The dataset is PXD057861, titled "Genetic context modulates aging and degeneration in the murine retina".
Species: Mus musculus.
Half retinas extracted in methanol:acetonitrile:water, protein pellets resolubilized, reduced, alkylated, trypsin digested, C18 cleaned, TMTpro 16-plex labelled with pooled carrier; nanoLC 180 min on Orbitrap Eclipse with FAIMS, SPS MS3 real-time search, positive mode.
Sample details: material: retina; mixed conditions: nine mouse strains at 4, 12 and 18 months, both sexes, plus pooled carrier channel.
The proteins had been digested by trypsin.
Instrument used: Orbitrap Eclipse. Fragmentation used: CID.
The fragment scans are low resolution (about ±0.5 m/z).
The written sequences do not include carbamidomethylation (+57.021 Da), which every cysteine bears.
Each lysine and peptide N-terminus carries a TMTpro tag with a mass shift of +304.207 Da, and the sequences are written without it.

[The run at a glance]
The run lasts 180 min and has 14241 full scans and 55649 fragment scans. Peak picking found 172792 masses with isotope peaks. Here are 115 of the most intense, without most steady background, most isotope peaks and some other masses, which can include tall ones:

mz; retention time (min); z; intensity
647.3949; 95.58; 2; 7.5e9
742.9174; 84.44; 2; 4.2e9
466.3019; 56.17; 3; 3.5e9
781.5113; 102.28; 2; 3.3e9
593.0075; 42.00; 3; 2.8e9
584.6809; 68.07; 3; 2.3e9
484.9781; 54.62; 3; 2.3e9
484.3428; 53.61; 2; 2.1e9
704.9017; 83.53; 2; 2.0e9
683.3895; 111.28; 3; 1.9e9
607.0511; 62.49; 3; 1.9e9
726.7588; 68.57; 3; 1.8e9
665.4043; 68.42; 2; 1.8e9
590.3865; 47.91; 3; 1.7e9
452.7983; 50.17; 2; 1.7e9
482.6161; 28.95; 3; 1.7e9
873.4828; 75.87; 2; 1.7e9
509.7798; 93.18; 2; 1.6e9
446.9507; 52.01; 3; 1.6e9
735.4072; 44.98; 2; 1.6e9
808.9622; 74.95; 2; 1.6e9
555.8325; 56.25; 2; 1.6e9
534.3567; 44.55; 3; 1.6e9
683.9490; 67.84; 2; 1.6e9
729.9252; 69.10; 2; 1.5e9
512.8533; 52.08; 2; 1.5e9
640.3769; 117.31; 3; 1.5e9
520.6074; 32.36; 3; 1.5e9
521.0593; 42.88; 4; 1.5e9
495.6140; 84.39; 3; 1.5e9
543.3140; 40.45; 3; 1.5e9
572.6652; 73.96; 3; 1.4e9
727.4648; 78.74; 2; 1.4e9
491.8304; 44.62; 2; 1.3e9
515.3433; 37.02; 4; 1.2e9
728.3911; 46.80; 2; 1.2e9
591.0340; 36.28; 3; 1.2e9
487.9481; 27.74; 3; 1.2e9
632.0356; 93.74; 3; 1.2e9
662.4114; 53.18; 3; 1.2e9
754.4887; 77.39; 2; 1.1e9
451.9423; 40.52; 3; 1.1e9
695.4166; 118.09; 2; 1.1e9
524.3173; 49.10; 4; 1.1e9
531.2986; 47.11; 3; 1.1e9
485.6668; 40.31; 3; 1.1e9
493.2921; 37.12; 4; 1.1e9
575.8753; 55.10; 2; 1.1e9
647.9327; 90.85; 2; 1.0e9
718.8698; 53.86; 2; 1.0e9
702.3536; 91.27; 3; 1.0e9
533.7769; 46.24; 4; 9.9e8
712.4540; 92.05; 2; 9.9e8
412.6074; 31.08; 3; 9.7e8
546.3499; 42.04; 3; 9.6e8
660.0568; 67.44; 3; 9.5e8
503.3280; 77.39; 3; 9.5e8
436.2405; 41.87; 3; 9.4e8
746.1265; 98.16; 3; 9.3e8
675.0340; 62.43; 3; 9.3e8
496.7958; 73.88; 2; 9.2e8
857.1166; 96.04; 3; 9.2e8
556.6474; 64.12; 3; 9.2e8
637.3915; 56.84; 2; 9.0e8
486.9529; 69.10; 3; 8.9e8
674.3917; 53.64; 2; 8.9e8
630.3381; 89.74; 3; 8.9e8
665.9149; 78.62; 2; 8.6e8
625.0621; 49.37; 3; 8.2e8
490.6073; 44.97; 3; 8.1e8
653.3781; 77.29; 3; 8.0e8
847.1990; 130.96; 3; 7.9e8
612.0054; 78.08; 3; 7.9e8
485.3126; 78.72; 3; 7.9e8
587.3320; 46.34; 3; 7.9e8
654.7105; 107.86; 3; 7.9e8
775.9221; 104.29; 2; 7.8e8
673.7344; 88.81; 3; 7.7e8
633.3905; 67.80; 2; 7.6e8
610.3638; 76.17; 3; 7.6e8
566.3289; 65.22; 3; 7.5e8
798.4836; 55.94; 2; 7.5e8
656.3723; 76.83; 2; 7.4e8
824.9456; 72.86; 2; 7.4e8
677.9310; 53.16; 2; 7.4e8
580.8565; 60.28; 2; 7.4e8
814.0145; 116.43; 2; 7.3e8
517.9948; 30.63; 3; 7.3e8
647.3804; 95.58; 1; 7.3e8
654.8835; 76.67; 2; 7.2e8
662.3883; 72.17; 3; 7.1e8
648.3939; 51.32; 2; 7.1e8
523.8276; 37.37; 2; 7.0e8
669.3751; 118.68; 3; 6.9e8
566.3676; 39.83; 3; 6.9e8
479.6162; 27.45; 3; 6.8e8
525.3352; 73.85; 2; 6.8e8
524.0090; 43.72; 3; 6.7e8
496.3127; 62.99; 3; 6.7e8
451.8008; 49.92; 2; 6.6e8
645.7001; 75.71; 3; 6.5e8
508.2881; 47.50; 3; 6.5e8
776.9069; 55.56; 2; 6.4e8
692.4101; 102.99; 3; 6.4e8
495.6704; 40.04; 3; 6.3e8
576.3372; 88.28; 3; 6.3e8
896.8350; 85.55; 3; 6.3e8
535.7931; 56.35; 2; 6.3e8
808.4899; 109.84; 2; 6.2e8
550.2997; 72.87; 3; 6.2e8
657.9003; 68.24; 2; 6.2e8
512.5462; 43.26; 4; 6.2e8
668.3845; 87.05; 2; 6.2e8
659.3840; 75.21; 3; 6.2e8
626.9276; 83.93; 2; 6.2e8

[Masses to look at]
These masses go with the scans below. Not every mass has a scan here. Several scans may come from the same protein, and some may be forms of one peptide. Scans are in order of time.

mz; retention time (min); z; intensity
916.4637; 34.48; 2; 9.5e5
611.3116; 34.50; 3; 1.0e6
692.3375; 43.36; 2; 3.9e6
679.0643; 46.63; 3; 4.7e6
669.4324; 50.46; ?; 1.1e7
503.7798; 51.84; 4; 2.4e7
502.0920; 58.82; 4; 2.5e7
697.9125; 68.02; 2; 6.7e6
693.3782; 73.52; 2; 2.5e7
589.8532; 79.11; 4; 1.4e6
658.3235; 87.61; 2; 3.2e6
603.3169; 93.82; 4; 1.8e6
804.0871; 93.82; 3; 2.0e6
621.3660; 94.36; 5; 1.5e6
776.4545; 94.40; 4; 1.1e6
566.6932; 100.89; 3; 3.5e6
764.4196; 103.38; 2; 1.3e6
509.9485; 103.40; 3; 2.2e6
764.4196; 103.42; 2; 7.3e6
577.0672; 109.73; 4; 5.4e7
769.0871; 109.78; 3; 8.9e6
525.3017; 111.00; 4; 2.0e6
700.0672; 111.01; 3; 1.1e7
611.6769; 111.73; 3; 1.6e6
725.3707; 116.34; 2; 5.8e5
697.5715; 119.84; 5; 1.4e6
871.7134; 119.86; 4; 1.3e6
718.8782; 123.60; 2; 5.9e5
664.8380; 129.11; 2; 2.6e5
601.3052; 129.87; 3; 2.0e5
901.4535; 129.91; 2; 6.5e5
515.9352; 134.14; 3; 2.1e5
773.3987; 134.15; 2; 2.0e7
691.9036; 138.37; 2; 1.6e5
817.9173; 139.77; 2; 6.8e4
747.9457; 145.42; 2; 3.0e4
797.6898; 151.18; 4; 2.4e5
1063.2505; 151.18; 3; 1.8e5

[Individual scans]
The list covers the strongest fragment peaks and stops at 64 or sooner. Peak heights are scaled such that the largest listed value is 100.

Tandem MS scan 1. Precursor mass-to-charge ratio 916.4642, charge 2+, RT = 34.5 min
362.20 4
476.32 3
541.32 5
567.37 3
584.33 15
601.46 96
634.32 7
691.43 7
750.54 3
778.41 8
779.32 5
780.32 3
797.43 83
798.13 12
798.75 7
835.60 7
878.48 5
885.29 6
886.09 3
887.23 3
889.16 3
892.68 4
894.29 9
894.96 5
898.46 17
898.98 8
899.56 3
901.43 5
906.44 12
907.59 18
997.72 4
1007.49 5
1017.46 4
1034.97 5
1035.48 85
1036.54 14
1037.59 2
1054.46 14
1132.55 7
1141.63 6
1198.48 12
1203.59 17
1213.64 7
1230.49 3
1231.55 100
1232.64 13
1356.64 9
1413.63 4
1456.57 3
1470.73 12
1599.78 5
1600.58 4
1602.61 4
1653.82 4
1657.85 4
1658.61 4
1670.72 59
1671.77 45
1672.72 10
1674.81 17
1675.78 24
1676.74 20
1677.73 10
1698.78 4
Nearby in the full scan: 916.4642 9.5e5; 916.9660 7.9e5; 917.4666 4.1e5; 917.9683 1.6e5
Rank 1: GGGGTGSGAEPVPGASNR (prob. 99%)
Interpreted peaks:
- y6+, 601.46
- y8+, 797.43
- y11+, 1054.46
- y12+, 1141.63
- y13+, 1198.48
- y15+, 1356.64
- y16+, 1413.63
- y17+, 1470.73
- b1+, 362.20
- b3+, 476.32
- b5+, 634.32
- b6+, 691.43
- b7+, 778.41
- b9+, 906.44
- b10+, 1035.48
- b11+, 1132.55
- b12+, 1231.55
- b17+, 1657.85
- y6-NH3+, 584.33
- b10-H2O+, 1017.46
- b12-H2O+, 1213.64
- a7+, 750.54
- a9+, 878.48
- a10+, 1007.49
- a12+, 1203.59
- precursor-H2O++, 907.59
- b12+ 13C, 1232.64

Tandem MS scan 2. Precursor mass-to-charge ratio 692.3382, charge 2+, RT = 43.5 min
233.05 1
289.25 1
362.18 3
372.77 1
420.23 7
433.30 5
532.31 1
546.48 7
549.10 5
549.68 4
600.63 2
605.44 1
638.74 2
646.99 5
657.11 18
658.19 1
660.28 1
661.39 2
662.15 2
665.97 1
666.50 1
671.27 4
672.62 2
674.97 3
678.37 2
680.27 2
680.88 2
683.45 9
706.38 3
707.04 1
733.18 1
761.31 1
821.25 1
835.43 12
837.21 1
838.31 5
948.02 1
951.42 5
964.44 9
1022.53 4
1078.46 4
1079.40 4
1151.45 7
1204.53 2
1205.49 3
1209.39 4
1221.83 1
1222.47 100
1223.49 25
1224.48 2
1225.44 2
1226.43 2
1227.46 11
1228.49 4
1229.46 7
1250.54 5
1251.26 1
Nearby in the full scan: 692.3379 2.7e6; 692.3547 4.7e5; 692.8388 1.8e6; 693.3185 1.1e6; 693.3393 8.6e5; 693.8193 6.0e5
Rank 1: GALCEENMR (prob. 99%)
Interpreted peaks:
- y3+, 420.23
- y4+, 549.10
- y6+, 838.31
- y7+, 951.42
- y8+, 1022.53
- b1+, 362.18
- b2+, 433.30
- b3+, 546.48
- b4+, 706.38
- b5+, 835.43
- b6+, 964.44
- b7+, 1078.46
- b8+, 1209.39
- precursor-H2O++, 683.45

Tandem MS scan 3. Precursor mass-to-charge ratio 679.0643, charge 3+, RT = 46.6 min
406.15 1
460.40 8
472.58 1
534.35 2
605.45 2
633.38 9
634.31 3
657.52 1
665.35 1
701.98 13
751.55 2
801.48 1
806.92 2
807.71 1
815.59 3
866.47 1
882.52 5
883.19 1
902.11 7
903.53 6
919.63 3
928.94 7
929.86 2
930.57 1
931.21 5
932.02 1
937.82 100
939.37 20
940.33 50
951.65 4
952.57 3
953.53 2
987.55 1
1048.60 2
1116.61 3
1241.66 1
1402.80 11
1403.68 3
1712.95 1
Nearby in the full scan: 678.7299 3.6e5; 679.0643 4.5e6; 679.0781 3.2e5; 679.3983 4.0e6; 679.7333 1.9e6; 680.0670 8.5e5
Rank 1: TQVPASVESQKPR (prob. 99%)
Interpreted peaks:
- y5+, 919.63
- y5++, 460.40
- y6+, 1048.60
- y10+, 1402.80
- y10++, 701.98
- y11++, 751.55
- b2+, 534.35
- b3+, 633.38
- b5+, 801.48
- b7+, 987.55
- b8+, 1116.61
- b11++, 882.52
- b12++, 931.21
- b3+ 13C, 634.31
- y10+ 13C, 1403.68

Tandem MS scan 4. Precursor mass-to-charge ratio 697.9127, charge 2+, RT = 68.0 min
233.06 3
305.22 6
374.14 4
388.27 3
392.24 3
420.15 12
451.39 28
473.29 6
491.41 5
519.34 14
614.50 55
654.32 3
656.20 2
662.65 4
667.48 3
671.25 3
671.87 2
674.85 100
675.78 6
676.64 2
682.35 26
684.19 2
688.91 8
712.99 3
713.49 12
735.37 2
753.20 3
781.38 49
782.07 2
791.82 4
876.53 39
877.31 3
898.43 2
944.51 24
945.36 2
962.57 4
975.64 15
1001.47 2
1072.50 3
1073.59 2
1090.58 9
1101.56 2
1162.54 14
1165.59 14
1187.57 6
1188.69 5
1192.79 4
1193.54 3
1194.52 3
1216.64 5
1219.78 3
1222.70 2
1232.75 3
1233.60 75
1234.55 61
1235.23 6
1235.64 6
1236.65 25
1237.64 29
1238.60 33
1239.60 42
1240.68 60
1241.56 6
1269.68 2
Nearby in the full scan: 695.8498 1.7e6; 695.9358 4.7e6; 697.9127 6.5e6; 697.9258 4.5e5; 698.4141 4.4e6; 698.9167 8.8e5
Rank 1: unidentified

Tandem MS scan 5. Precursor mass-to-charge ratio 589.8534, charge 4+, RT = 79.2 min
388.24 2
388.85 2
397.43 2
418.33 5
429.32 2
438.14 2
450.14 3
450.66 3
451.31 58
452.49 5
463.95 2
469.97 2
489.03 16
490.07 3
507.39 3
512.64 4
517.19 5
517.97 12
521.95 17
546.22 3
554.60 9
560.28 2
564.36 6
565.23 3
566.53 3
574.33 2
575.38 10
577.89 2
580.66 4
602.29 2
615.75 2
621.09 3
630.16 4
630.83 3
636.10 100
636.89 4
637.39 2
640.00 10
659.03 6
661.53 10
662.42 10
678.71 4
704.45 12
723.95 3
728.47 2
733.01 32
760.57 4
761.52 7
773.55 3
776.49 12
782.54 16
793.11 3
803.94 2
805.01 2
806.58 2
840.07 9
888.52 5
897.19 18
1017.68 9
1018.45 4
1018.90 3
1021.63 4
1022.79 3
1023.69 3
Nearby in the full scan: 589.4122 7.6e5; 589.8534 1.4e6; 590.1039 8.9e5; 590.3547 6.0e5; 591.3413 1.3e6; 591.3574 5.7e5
Rank 1: KELGLEEGVDNLK (prob. 99%)
Interpreted peaks:
- y1+, 451.31
- y2+, 564.36
- b5++, 575.38
- b6++, 640.00
- b7++, 704.45
- b8++, 733.01
- b9++, 782.54
- b10++, 840.07
- b11++, 897.19
- y4-NH3+, 776.49
- y1+ 13C, 452.49
- y2+ 13C, 565.23

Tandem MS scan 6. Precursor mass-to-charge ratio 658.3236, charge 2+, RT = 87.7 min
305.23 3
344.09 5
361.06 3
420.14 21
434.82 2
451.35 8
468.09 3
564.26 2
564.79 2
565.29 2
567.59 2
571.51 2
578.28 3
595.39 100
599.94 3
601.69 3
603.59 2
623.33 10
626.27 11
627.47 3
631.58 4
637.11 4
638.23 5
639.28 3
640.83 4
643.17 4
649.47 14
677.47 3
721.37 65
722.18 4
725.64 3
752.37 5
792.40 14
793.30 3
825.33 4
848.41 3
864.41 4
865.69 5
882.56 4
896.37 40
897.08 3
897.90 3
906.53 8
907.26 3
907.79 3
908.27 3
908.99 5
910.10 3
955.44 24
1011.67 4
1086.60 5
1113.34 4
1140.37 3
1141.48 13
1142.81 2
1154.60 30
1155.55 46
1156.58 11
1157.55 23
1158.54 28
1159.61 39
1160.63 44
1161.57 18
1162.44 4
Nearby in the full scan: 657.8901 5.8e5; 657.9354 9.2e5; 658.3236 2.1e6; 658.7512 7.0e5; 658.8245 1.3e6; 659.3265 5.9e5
Rank 1: DWDAYWR (prob. 90%)
Interpreted peaks:
- y2+, 361.06
- y4+, 595.39
- y6+, 896.37
- b1+, 420.14
- b3+, 721.37
- b4+, 792.40
- b5+, 955.44
- b6+, 1141.48
- y2-NH3+, 344.09
- precursor-H2O++, 649.47
- b3+ 13C, 722.18
- b4+ 13C, 793.30

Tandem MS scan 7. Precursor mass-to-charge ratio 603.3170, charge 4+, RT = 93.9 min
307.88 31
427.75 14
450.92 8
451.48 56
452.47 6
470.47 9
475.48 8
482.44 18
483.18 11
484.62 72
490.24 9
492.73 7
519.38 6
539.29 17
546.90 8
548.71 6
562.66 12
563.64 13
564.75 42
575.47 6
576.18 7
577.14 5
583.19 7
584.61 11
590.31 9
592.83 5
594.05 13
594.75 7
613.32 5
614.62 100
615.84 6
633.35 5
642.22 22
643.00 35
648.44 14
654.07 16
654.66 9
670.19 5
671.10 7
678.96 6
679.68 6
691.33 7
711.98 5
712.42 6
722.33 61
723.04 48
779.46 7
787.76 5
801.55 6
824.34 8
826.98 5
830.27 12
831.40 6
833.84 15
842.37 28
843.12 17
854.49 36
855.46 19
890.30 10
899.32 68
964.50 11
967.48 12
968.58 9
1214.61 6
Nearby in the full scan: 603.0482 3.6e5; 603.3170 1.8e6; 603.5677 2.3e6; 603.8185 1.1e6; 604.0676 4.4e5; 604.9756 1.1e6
Rank 1: ITGDYLCSPEENIYK (prob. 99%)
Interpreted peaks:
- y1+, 451.48
- y2+, 614.62
- y2++, 307.88
- y8++, 642.22
- y9++, 722.33
- b2+, 519.38
- b4+, 691.33
- b5+, 854.49
- b6+, 967.48
- b6++, 484.62
- b7++, 564.75
- b8+, 1214.61
- b12++, 842.37
- b13++, 899.32
- b10-H2O++, 711.98
- b13-H2O++, 890.30
- y1+ 13C, 452.47
- b5+ 13C, 855.46
- b6+ 13C, 968.58

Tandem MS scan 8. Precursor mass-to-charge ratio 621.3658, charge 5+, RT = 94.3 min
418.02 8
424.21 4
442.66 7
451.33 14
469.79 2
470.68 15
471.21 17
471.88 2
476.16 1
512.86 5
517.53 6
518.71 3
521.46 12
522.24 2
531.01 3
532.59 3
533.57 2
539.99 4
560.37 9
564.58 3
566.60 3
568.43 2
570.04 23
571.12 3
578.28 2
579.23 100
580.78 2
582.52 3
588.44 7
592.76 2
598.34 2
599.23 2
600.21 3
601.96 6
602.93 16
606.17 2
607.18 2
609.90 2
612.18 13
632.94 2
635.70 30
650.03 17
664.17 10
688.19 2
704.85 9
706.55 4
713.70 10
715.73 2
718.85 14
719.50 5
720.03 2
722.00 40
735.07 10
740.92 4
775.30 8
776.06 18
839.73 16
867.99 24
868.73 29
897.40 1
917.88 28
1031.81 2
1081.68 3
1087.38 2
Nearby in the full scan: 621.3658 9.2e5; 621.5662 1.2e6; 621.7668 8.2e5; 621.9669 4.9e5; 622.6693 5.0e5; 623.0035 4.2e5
Rank 1: LEAELAAHEPAIQGVLDTGKK (prob. 99%)
Interpreted peaks:
- y1+, 451.33
- y4++, 521.46
- y5++, 579.23
- y6++, 635.70
- y8++, 713.70
- b11++, 718.85
- b13++, 839.73
- b14++, 867.99
- b17++, 1031.81
- b15++ or y12++, 917.88

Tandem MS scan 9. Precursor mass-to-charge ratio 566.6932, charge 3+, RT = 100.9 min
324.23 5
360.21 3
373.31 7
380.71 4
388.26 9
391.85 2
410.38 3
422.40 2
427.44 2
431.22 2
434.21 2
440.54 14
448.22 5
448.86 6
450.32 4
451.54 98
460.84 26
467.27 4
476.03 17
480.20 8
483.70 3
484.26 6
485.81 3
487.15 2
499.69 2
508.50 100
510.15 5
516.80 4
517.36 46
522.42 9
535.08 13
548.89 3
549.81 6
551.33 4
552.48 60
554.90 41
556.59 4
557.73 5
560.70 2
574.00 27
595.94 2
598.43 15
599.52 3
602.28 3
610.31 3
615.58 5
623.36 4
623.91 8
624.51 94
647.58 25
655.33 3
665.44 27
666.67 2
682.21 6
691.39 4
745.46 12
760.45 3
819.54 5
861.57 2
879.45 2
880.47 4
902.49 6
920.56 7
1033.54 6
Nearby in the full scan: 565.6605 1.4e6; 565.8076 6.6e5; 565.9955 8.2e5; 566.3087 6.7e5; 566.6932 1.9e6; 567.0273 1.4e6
Rank 1: LSSVQTLLTK (prob. 99%)
Interpreted peaks:
- y1+, 451.54
- y2+, 552.48
- y3+, 665.44
- y5+, 879.45
- y5++, 440.54
- b4+, 691.39
- b5+, 819.54
- b6+, 920.56
- b6++, 460.84
- b7+, 1033.54
- b7++, 517.36
- b8++, 574.00
- b9++, 624.51
- y3-H2O+, 647.58
- b7-H2O++, 508.50

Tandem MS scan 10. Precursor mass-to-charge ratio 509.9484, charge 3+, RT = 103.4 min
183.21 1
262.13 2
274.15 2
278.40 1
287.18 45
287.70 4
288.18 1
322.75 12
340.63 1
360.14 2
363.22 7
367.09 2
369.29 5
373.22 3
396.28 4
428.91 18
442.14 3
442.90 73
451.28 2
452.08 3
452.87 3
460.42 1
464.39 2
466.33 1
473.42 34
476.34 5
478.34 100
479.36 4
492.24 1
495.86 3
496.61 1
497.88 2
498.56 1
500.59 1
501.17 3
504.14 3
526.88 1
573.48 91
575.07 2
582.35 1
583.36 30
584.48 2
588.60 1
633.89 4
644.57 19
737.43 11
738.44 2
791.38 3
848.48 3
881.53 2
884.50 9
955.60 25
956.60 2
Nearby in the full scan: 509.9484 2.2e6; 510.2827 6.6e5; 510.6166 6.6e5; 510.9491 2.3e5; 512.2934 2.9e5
Rank 1: FMPGFAPLTSR (prob. 99%)
Interpreted peaks:
- y2+, 262.13
- y3+, 363.22
- y4+, 476.34
- y5+, 573.48
- y5++, 287.18
- y6+, 644.57
- y6++, 322.75
- y7+, 791.38
- y7++, 396.28
- y8+, 848.48
- y9++, 473.42
- b2+, 583.36
- b4+, 737.43
- b5+, 884.50
- b5++, 442.90
- b6+, 955.60
- b6++, 478.34
- b9++, 633.89
- b2+ 13C, 584.48
- b4+ 13C, 738.44
- b6+ 13C, 956.60

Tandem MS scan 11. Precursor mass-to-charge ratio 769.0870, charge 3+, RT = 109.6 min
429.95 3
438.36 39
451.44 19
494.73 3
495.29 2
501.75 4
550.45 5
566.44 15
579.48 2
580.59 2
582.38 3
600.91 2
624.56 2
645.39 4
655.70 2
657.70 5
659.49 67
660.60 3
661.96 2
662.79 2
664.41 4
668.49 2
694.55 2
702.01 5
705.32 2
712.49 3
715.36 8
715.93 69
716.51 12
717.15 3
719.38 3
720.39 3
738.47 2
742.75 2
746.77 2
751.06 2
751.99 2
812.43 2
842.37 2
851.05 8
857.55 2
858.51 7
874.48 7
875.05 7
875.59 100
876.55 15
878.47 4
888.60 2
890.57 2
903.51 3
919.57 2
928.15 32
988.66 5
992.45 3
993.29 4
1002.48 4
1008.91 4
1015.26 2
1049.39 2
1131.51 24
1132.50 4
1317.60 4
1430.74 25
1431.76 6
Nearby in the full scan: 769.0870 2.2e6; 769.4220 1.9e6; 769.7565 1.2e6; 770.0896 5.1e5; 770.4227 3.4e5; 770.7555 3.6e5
Rank 1: NSSYFVEWIPNNVK (prob. 99%)
Interpreted peaks:
- y1+, 451.44
- y2+, 550.45
- y3+, 664.41
- y5+, 875.59
- y5++, 438.36
- y6+, 988.66
- y9++, 702.01
- b5+, 903.51
- b6+, 1002.48
- b7+, 1131.51
- b7++, 566.44
- b8+, 1317.60
- b8++, 659.49
- b9+, 1430.74
- b9++, 715.93
- b12++, 878.47
- b13++, 928.15
- y5-NH3+, 858.51
- b4-H2O+, 738.47
- y5+ 13C, 876.55
- b7+ 13C, 1132.50
- b9+ 13C, 1431.76

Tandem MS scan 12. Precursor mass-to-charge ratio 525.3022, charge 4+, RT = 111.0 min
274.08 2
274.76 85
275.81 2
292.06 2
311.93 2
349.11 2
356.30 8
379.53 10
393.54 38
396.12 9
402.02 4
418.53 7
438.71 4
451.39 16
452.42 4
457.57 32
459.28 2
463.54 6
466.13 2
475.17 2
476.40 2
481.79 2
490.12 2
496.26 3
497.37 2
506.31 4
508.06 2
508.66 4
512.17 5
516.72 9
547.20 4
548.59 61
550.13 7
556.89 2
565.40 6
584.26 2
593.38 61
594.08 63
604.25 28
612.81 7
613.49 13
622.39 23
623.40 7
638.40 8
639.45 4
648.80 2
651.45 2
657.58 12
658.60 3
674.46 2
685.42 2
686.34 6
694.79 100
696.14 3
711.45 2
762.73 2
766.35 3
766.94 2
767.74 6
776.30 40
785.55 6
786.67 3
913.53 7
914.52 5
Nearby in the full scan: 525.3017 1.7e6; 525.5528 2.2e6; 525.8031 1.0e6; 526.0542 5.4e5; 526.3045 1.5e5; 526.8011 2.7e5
Rank 1: LFGYQPTIYYPK (prob. 99%)
Interpreted peaks:
- y1+, 451.39
- y2+, 548.59
- y2++, 274.76
- y3+, 711.45
- y3++, 356.30
- y7++, 593.38
- y8++, 657.58
- b2+, 565.40
- b3+, 622.39
- b4+, 785.55
- b5+, 913.53
- b9++, 694.79
- b10++, 776.30
- y1+ 13C, 452.42
- b3+ 13C, 623.40
- b4+ 13C, 786.67
- b5+ 13C, 914.52

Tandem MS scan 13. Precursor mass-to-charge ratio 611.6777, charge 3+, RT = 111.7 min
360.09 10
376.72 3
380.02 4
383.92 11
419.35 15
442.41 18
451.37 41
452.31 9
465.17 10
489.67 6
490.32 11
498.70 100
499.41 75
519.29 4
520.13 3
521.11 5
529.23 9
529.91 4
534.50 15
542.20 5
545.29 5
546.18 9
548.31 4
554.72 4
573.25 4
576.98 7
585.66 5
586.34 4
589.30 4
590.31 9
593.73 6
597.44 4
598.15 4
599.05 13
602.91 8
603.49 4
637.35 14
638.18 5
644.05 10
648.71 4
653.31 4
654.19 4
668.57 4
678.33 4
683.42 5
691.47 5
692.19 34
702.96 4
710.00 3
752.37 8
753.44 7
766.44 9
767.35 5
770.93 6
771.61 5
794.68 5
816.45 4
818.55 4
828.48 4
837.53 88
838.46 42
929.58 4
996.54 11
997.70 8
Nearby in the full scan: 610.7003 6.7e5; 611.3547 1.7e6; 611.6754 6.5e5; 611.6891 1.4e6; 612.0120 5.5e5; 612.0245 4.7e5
Rank 1: ANYLAPFDWK (prob. 99%)
Interpreted peaks:
- y1+, 451.37
- y2+, 637.35
- y3+, 752.37
- y5+, 996.54
- y5++, 498.70
- y6++, 534.50
- b2+, 490.32
- b3+, 653.31
- b4+, 766.44
- b4++, 383.92
- b5+, 837.53
- b5++, 419.35
- b8++, 599.05
- b9++, 692.19
- y1+ 13C, 452.31
- y2+ 13C, 638.18
- b4+ 13C, 767.35
- b5+ 13C, 838.46
- y5+ 13C, 997.70

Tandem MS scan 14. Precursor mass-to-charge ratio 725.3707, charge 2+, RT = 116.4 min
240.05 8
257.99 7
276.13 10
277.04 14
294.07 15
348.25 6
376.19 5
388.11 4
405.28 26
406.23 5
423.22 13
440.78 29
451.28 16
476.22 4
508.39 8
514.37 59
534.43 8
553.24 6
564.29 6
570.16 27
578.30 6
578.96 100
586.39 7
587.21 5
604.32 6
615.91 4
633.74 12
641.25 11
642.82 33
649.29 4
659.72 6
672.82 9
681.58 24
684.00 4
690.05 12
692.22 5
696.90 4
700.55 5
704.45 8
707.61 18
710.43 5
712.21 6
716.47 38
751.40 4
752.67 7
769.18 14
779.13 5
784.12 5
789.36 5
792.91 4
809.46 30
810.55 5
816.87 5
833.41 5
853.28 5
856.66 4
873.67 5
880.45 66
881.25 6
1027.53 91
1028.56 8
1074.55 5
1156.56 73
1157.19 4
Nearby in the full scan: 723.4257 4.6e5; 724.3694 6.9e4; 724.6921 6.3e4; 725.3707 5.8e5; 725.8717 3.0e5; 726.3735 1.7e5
Rank 1: AGTFQAFEQF (prob. 99%)
Interpreted peaks:
- y2+, 294.07
- y3+, 423.22
- y4+, 570.16
- y5+, 641.25
- y6+, 769.18
- y9+, 1074.55
- b1+, 376.19
- b3+, 534.43
- b5+, 809.46
- b6+, 880.45
- b7+, 1027.53
- b8+, 1156.56
- y2-H2O+, 276.13
- y2-NH3+, 277.04
- y4-NH3+, 553.24
- y6-H2O+, 751.40
- a1+, 348.25
- a2+, 405.28
- precursor-H2O++, 716.47
- b5+ 13C, 810.55
- b7+ 13C, 1028.56

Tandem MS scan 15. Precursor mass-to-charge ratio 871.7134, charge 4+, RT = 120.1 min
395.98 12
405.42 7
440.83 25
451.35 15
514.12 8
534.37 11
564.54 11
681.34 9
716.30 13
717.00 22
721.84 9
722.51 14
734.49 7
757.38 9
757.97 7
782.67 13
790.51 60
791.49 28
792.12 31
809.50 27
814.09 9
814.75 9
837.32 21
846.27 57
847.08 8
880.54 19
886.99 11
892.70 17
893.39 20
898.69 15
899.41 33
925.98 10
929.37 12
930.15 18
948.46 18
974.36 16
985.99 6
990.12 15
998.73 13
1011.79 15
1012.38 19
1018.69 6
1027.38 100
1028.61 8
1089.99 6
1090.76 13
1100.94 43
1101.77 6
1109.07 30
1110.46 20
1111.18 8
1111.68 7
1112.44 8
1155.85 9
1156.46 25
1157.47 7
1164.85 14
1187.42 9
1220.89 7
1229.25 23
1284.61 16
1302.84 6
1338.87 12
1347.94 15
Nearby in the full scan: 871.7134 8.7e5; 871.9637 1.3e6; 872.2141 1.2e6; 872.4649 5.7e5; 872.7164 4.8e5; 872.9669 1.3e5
Compared with scan 14, this peptide measures about 2034.10 Da heavier. The peaks in common include scan 14's b3+, b5+, b6+ and b8+.
Rank 1: AGTFQAFEQFGQQLLAHGHYASPEIK (prob. 99%)
Interpreted peaks:
- y1+, 451.35
- y2+, 564.54
- y4+, 790.51
- y4++, 395.98
- y6+, 948.46
- y10++, 721.84
- y11++, 757.38
- y15++, 998.73
- y17++, 1100.94
- y18++, 1164.85
- y19++, 1229.25
- y20++, 1302.84
- b3+, 534.37
- b4+, 681.34
- b5+, 809.50
- b6+, 880.54
- b8+, 1156.46
- b9+, 1284.61
- b15++, 985.99
- b17++, 1089.99
- b19++, 1187.42
- b19+++, 792.12
- b20+++, 846.27
- b22++, 1347.94
- b24+++, 974.36
- b14++ or y22-H2O+++, 929.37
- b7+ or y16++, 1027.38
- y4+ 13C, 791.49
- b8+ 13C, 1157.47

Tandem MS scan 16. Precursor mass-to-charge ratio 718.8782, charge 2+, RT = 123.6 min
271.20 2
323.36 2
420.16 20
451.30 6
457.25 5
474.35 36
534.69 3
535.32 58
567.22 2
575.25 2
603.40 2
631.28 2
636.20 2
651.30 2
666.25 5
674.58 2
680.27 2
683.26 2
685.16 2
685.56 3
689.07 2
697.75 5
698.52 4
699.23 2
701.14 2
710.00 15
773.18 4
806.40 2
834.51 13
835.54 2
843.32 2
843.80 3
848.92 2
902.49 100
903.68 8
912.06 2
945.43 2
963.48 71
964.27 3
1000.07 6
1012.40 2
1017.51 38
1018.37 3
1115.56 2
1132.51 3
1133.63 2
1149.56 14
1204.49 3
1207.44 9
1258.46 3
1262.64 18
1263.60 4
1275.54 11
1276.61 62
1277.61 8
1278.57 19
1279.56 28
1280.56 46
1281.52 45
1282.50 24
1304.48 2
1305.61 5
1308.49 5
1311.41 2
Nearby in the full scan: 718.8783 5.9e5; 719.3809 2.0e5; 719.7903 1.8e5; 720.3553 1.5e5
Rank 1: DDWLEWLR (prob. 99%)
Interpreted peaks:
- y3+, 474.35
- y6+, 902.49
- y7+, 1017.51
- b1+, 420.16
- b2+, 535.32
- b4+, 834.51
- b5+, 963.48
- b6+, 1149.56
- b7+, 1262.64
- y2-NH3+, 271.20
- y3-NH3+, 457.25
- b5-H2O+, 945.43
- b6-NH3+, 1132.51
- a4+, 806.40
- precursor-H2O++, 710.00
- b4+ 13C, 835.54
- y6+ 13C, 903.68
- y7+ 13C, 1018.37
- b6-NH3+ 13C, 1133.63
- b7+ 13C, 1263.60

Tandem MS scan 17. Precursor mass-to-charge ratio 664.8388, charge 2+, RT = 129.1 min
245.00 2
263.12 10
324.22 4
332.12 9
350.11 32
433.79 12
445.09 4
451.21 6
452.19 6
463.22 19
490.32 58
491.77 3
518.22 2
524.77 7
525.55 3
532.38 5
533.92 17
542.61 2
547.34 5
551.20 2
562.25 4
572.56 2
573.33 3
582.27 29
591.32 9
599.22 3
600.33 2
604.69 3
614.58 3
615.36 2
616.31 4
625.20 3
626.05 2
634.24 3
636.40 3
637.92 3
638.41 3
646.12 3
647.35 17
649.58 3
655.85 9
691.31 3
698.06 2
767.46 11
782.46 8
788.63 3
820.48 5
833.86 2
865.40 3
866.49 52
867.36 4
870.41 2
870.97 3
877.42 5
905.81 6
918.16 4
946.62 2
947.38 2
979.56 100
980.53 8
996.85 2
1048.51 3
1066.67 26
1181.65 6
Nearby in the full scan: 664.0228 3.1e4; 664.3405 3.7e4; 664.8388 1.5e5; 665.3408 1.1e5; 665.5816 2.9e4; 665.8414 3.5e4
Rank 1: FWEVISDE (prob. 99%)
Interpreted peaks:
- y2+, 263.12
- y3+, 350.11
- y4+, 463.22
- y5+, 562.25
- y6+, 691.31
- y7+, 877.42
- b2+, 638.41
- b3+, 767.46
- b4+, 866.49
- b5+, 979.56
- b6+, 1066.67
- b7+, 1181.65
- y2-H2O+, 245.00
- y3-H2O+, 332.12
- b6-H2O+, 1048.51
- precursor-H2O++, 655.85
- b4+ 13C, 867.36
- b5+ 13C, 980.53

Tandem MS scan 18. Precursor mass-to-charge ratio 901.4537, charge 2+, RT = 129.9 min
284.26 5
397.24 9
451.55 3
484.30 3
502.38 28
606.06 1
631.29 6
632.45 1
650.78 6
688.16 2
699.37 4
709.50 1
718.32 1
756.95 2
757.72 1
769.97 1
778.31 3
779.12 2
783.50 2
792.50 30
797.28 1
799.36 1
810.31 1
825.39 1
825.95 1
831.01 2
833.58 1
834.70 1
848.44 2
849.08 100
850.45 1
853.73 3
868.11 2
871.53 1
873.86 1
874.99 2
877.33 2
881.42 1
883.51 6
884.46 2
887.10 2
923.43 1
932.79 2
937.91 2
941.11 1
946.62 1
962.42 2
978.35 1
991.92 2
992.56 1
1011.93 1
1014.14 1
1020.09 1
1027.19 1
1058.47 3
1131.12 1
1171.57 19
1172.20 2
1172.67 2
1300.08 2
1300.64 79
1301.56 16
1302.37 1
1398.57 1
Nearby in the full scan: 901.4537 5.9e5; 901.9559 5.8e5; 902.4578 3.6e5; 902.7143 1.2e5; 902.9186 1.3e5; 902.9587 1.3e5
Rank 1: TLYDTCIEPWLS (prob. 90%)
Interpreted peaks:
- y4+, 502.38
- y5+, 631.29
- b6+, 1058.47
- b7+, 1171.57
- b8+, 1300.64
- y4-H2O+, 484.30
- y5+ 13C, 632.45
- b8+ 13C, 1301.56

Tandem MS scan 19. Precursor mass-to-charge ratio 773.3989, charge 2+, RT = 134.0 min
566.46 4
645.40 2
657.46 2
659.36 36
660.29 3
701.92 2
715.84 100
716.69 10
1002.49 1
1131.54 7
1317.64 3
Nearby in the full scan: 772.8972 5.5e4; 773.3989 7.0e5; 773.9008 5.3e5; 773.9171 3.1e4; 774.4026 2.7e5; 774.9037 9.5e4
Relative to scan 11, the neutral mass is about 759.46 Da lighter. Shared peaks include scan 11's b6+, b7+ and b8+.
Rank 1: NSSYFVEWIP (prob. 90%)
Interpreted peaks:
- b6+, 1002.49
- b7+, 1131.54
- b8+, 1317.64

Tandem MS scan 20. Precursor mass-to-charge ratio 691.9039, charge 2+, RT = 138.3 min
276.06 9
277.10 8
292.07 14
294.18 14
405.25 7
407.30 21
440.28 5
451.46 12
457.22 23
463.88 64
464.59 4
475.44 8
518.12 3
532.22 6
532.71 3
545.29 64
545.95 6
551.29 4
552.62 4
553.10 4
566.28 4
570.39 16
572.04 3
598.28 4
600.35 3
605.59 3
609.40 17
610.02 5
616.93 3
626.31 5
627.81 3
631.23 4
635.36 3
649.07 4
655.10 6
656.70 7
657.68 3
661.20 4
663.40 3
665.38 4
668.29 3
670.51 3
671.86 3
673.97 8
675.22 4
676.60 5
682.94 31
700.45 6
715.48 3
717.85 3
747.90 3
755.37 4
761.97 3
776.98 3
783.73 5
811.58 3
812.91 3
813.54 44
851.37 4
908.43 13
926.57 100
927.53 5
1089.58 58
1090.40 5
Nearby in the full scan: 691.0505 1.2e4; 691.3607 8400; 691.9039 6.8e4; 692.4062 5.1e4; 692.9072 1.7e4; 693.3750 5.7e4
Rank 1: GLGPALLYQF (prob. 99%)
Interpreted peaks:
- y2+, 294.18
- y3+, 457.22
- y4+, 570.39
- y7+, 851.37
- y8+, 908.43
- b2+, 475.44
- b3+, 532.22
- b5+, 700.45
- b6+, 813.54
- b7+, 926.57
- b8+, 1089.58
- y2-H2O+, 276.06
- y3-NH3+, 440.28
- precursor-H2O++, 682.94
- b7+ 13C, 927.53
- b8+ 13C, 1090.40

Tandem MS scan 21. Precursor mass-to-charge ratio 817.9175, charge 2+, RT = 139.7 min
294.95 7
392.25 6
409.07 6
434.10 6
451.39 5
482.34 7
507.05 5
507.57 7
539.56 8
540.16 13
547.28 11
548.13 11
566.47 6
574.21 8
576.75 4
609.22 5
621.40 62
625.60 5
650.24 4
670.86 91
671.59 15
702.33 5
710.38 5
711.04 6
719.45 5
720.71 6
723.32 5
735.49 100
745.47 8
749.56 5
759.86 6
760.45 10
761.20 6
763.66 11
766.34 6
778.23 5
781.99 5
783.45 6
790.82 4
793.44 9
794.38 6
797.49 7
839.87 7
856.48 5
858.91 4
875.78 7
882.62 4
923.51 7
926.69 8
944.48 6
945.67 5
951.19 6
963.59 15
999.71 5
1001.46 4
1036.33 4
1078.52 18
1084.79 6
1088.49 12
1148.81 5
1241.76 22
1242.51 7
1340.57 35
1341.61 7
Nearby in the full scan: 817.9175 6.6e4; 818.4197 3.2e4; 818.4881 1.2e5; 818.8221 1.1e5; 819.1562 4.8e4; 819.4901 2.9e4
Rank 1: ELPTAFDYVEF (prob. 99%)
Interpreted peaks:
- y2+, 294.95
- y9+, 1088.49
- b2+, 547.28
- b4+, 745.47
- b6+, 963.59
- b7+, 1078.52
- b8+, 1241.76
- b9+, 1340.57
- y4-NH3+, 540.16
- b9+ 13C, 1341.61

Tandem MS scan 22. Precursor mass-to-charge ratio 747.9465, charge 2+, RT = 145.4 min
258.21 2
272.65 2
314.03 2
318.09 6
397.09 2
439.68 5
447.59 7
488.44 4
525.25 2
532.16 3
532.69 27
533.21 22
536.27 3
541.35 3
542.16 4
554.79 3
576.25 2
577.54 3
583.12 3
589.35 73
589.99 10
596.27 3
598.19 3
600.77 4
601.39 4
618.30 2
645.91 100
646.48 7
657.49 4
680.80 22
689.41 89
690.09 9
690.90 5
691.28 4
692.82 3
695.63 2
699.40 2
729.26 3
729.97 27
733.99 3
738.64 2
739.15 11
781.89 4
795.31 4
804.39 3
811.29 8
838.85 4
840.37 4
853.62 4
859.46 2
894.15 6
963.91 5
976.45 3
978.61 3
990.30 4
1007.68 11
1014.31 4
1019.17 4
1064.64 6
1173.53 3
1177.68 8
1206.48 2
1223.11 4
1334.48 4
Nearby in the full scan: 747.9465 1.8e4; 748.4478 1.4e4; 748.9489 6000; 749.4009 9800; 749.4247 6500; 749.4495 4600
Rank 1: TAAFQALGLLSV (prob. 85%) / anything else (prob. 15%)
Interpreted peaks:
- y3+, 318.09
- y5+, 488.44
- y6+, 601.39
- b7+, 1007.68
- b8+, 1064.64
- b9+, 1177.68
- precursor-H2O++, 739.15

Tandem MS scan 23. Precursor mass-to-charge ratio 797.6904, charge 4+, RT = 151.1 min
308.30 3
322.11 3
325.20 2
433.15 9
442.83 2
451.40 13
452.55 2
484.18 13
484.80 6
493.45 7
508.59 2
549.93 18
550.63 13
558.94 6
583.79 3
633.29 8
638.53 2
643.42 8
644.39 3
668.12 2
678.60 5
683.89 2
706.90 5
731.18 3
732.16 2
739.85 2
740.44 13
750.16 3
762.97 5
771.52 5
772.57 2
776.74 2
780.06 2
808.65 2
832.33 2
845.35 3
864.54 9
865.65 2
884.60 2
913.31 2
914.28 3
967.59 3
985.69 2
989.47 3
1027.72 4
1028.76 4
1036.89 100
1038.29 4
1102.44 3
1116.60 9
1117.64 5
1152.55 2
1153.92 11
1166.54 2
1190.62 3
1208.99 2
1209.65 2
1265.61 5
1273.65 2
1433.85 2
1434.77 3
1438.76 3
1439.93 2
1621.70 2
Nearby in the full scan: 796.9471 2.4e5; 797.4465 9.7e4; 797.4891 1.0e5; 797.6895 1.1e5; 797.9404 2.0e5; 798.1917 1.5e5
Rank 1: QPIQITMPFTDIGTFETVWQVK (prob. 99%)
Interpreted peaks:
- y1+, 451.40
- y2+, 550.63
- y3+, 678.60
- y4+, 864.54
- y10++, 750.16
- y15++, 1036.89
- b3+, 643.42
- b4+, 771.52
- b5+, 884.60
- b6+, 985.69
- b7+, 1116.60
- b6-H2O+, 967.59
- b11-H2O++, 780.06
- b18-H2O++, 1153.92
- y1+ 13C, 452.55
- b3+ 13C, 644.39
- b4+ 13C, 772.57
- y4+ 13C, 865.65
- b7+ 13C, 1117.64

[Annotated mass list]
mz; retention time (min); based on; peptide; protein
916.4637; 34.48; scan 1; GGGGTGSGAEPVPGASNR; Unc119
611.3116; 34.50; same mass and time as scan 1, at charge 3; GGGGTGSGAEPVPGASNR; Unc119
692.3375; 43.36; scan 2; GALCEENMR; Eef2
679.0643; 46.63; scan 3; TQVPASVESQKPR; Bbs4
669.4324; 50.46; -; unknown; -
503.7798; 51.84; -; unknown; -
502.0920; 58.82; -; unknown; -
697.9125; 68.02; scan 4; unknown; -
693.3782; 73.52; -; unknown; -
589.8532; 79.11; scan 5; KELGLEEGVDNLK; Dnajc9
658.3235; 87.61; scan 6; DWDAYWR; Dnajc9
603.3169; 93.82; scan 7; ITGDYLCSPEENIYK; Unc119
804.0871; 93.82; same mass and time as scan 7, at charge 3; ITGDYLCSPEENIYK; Unc119
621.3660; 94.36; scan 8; LEAELAAHEPAIQGVLDTGKK; Sptan1
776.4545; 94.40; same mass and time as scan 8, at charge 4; LEAELAAHEPAIQGVLDTGKK; Sptan1
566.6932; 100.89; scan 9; LSSVQTLLTK; Sptan1
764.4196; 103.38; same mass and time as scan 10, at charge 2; FMPGFAPLTSR; Tubb5 (or a close relative)
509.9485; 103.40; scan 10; FMPGFAPLTSR; Tubb5 (or a close relative)
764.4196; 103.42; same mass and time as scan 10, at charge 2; FMPGFAPLTSR; Tubb5 (or a close relative)
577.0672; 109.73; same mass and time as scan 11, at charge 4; NSSYFVEWIPNNVK; Tubb5 (or a close relative)
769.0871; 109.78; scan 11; NSSYFVEWIPNNVK; Tubb5 (or a close relative)
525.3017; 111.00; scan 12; LFGYQPTIYYPK; Naxe
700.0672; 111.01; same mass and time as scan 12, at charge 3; LFGYQPTIYYPK; Naxe
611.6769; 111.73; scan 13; ANYLAPFDWK; Bbs4
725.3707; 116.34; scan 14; AGTFQAFEQF; Sptan1
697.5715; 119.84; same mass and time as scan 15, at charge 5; AGTFQAFEQFGQQLLAHGHYASPEIK; Sptan1
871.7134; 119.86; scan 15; AGTFQAFEQFGQQLLAHGHYASPEIK; Sptan1
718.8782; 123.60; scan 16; DDWLEWLR; Mtor
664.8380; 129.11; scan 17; FWEVISDE; Tubb5 (or a close relative)
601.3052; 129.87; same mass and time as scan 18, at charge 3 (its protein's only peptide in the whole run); TLYDTCIEPWLS; Ppt2 (rests on one peptide)
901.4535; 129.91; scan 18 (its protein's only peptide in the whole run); TLYDTCIEPWLS; Ppt2 (rests on one peptide)
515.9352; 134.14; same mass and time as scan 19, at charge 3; NSSYFVEWIP; Tubb5 (or a close relative)
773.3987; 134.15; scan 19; NSSYFVEWIP; Tubb5 (or a close relative)
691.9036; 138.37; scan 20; GLGPALLYQF; Slc25a35
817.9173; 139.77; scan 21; ELPTAFDYVEF; Sptan1
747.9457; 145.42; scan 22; TAAFQALGLLSV; Mtor
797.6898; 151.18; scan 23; QPIQITMPFTDIGTFETVWQVK; Cnrip1
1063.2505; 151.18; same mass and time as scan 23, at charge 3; QPIQITMPFTDIGTFETVWQVK; Cnrip1

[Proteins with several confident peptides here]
- Scans 1 and 7: 2 peptides of Protein unc-119 homolog A (Unc119, Q9Z2R6). These scans cover residues 6-23 and 71-85 of its 240 residues.
- Scans 3 and 13: 2 peptides of BBSome complex member BBS4 (Bbs4, Q8C1Z7). These scans cover residues 10-22 and 296-305 of its 520 residues.
- Scans 5 and 6: 2 peptides of DnaJ homolog subfamily C member 9 (Dnajc9, Q91WN1). These scans cover residues 96-102 and 205-217 of its 259 residues.
- Scans 8, 9, 14, 15 and 21: 5 peptides of Spectrin alpha chain, non-erythrocytic 1 (Sptan1, P16546). These scans cover residues 1392-1417, 1809-1829, 2008-2017 and 2455-2465 of its 2472 residues.
- Scans 10, 11, 17 and 19: 4 peptides of Tubulin beta-5 chain (Tubb5, P99024). These scans cover residues 20-27, 266-276 and 337-350 of its 444 residues. Each could also come from a close relative.
- Scans 16 and 22: 2 peptides of Serine/threonine-protein kinase mTOR (Mtor, Q9JLN9). These scans cover residues 431-442 and 1278-1285 of its 2549 residues.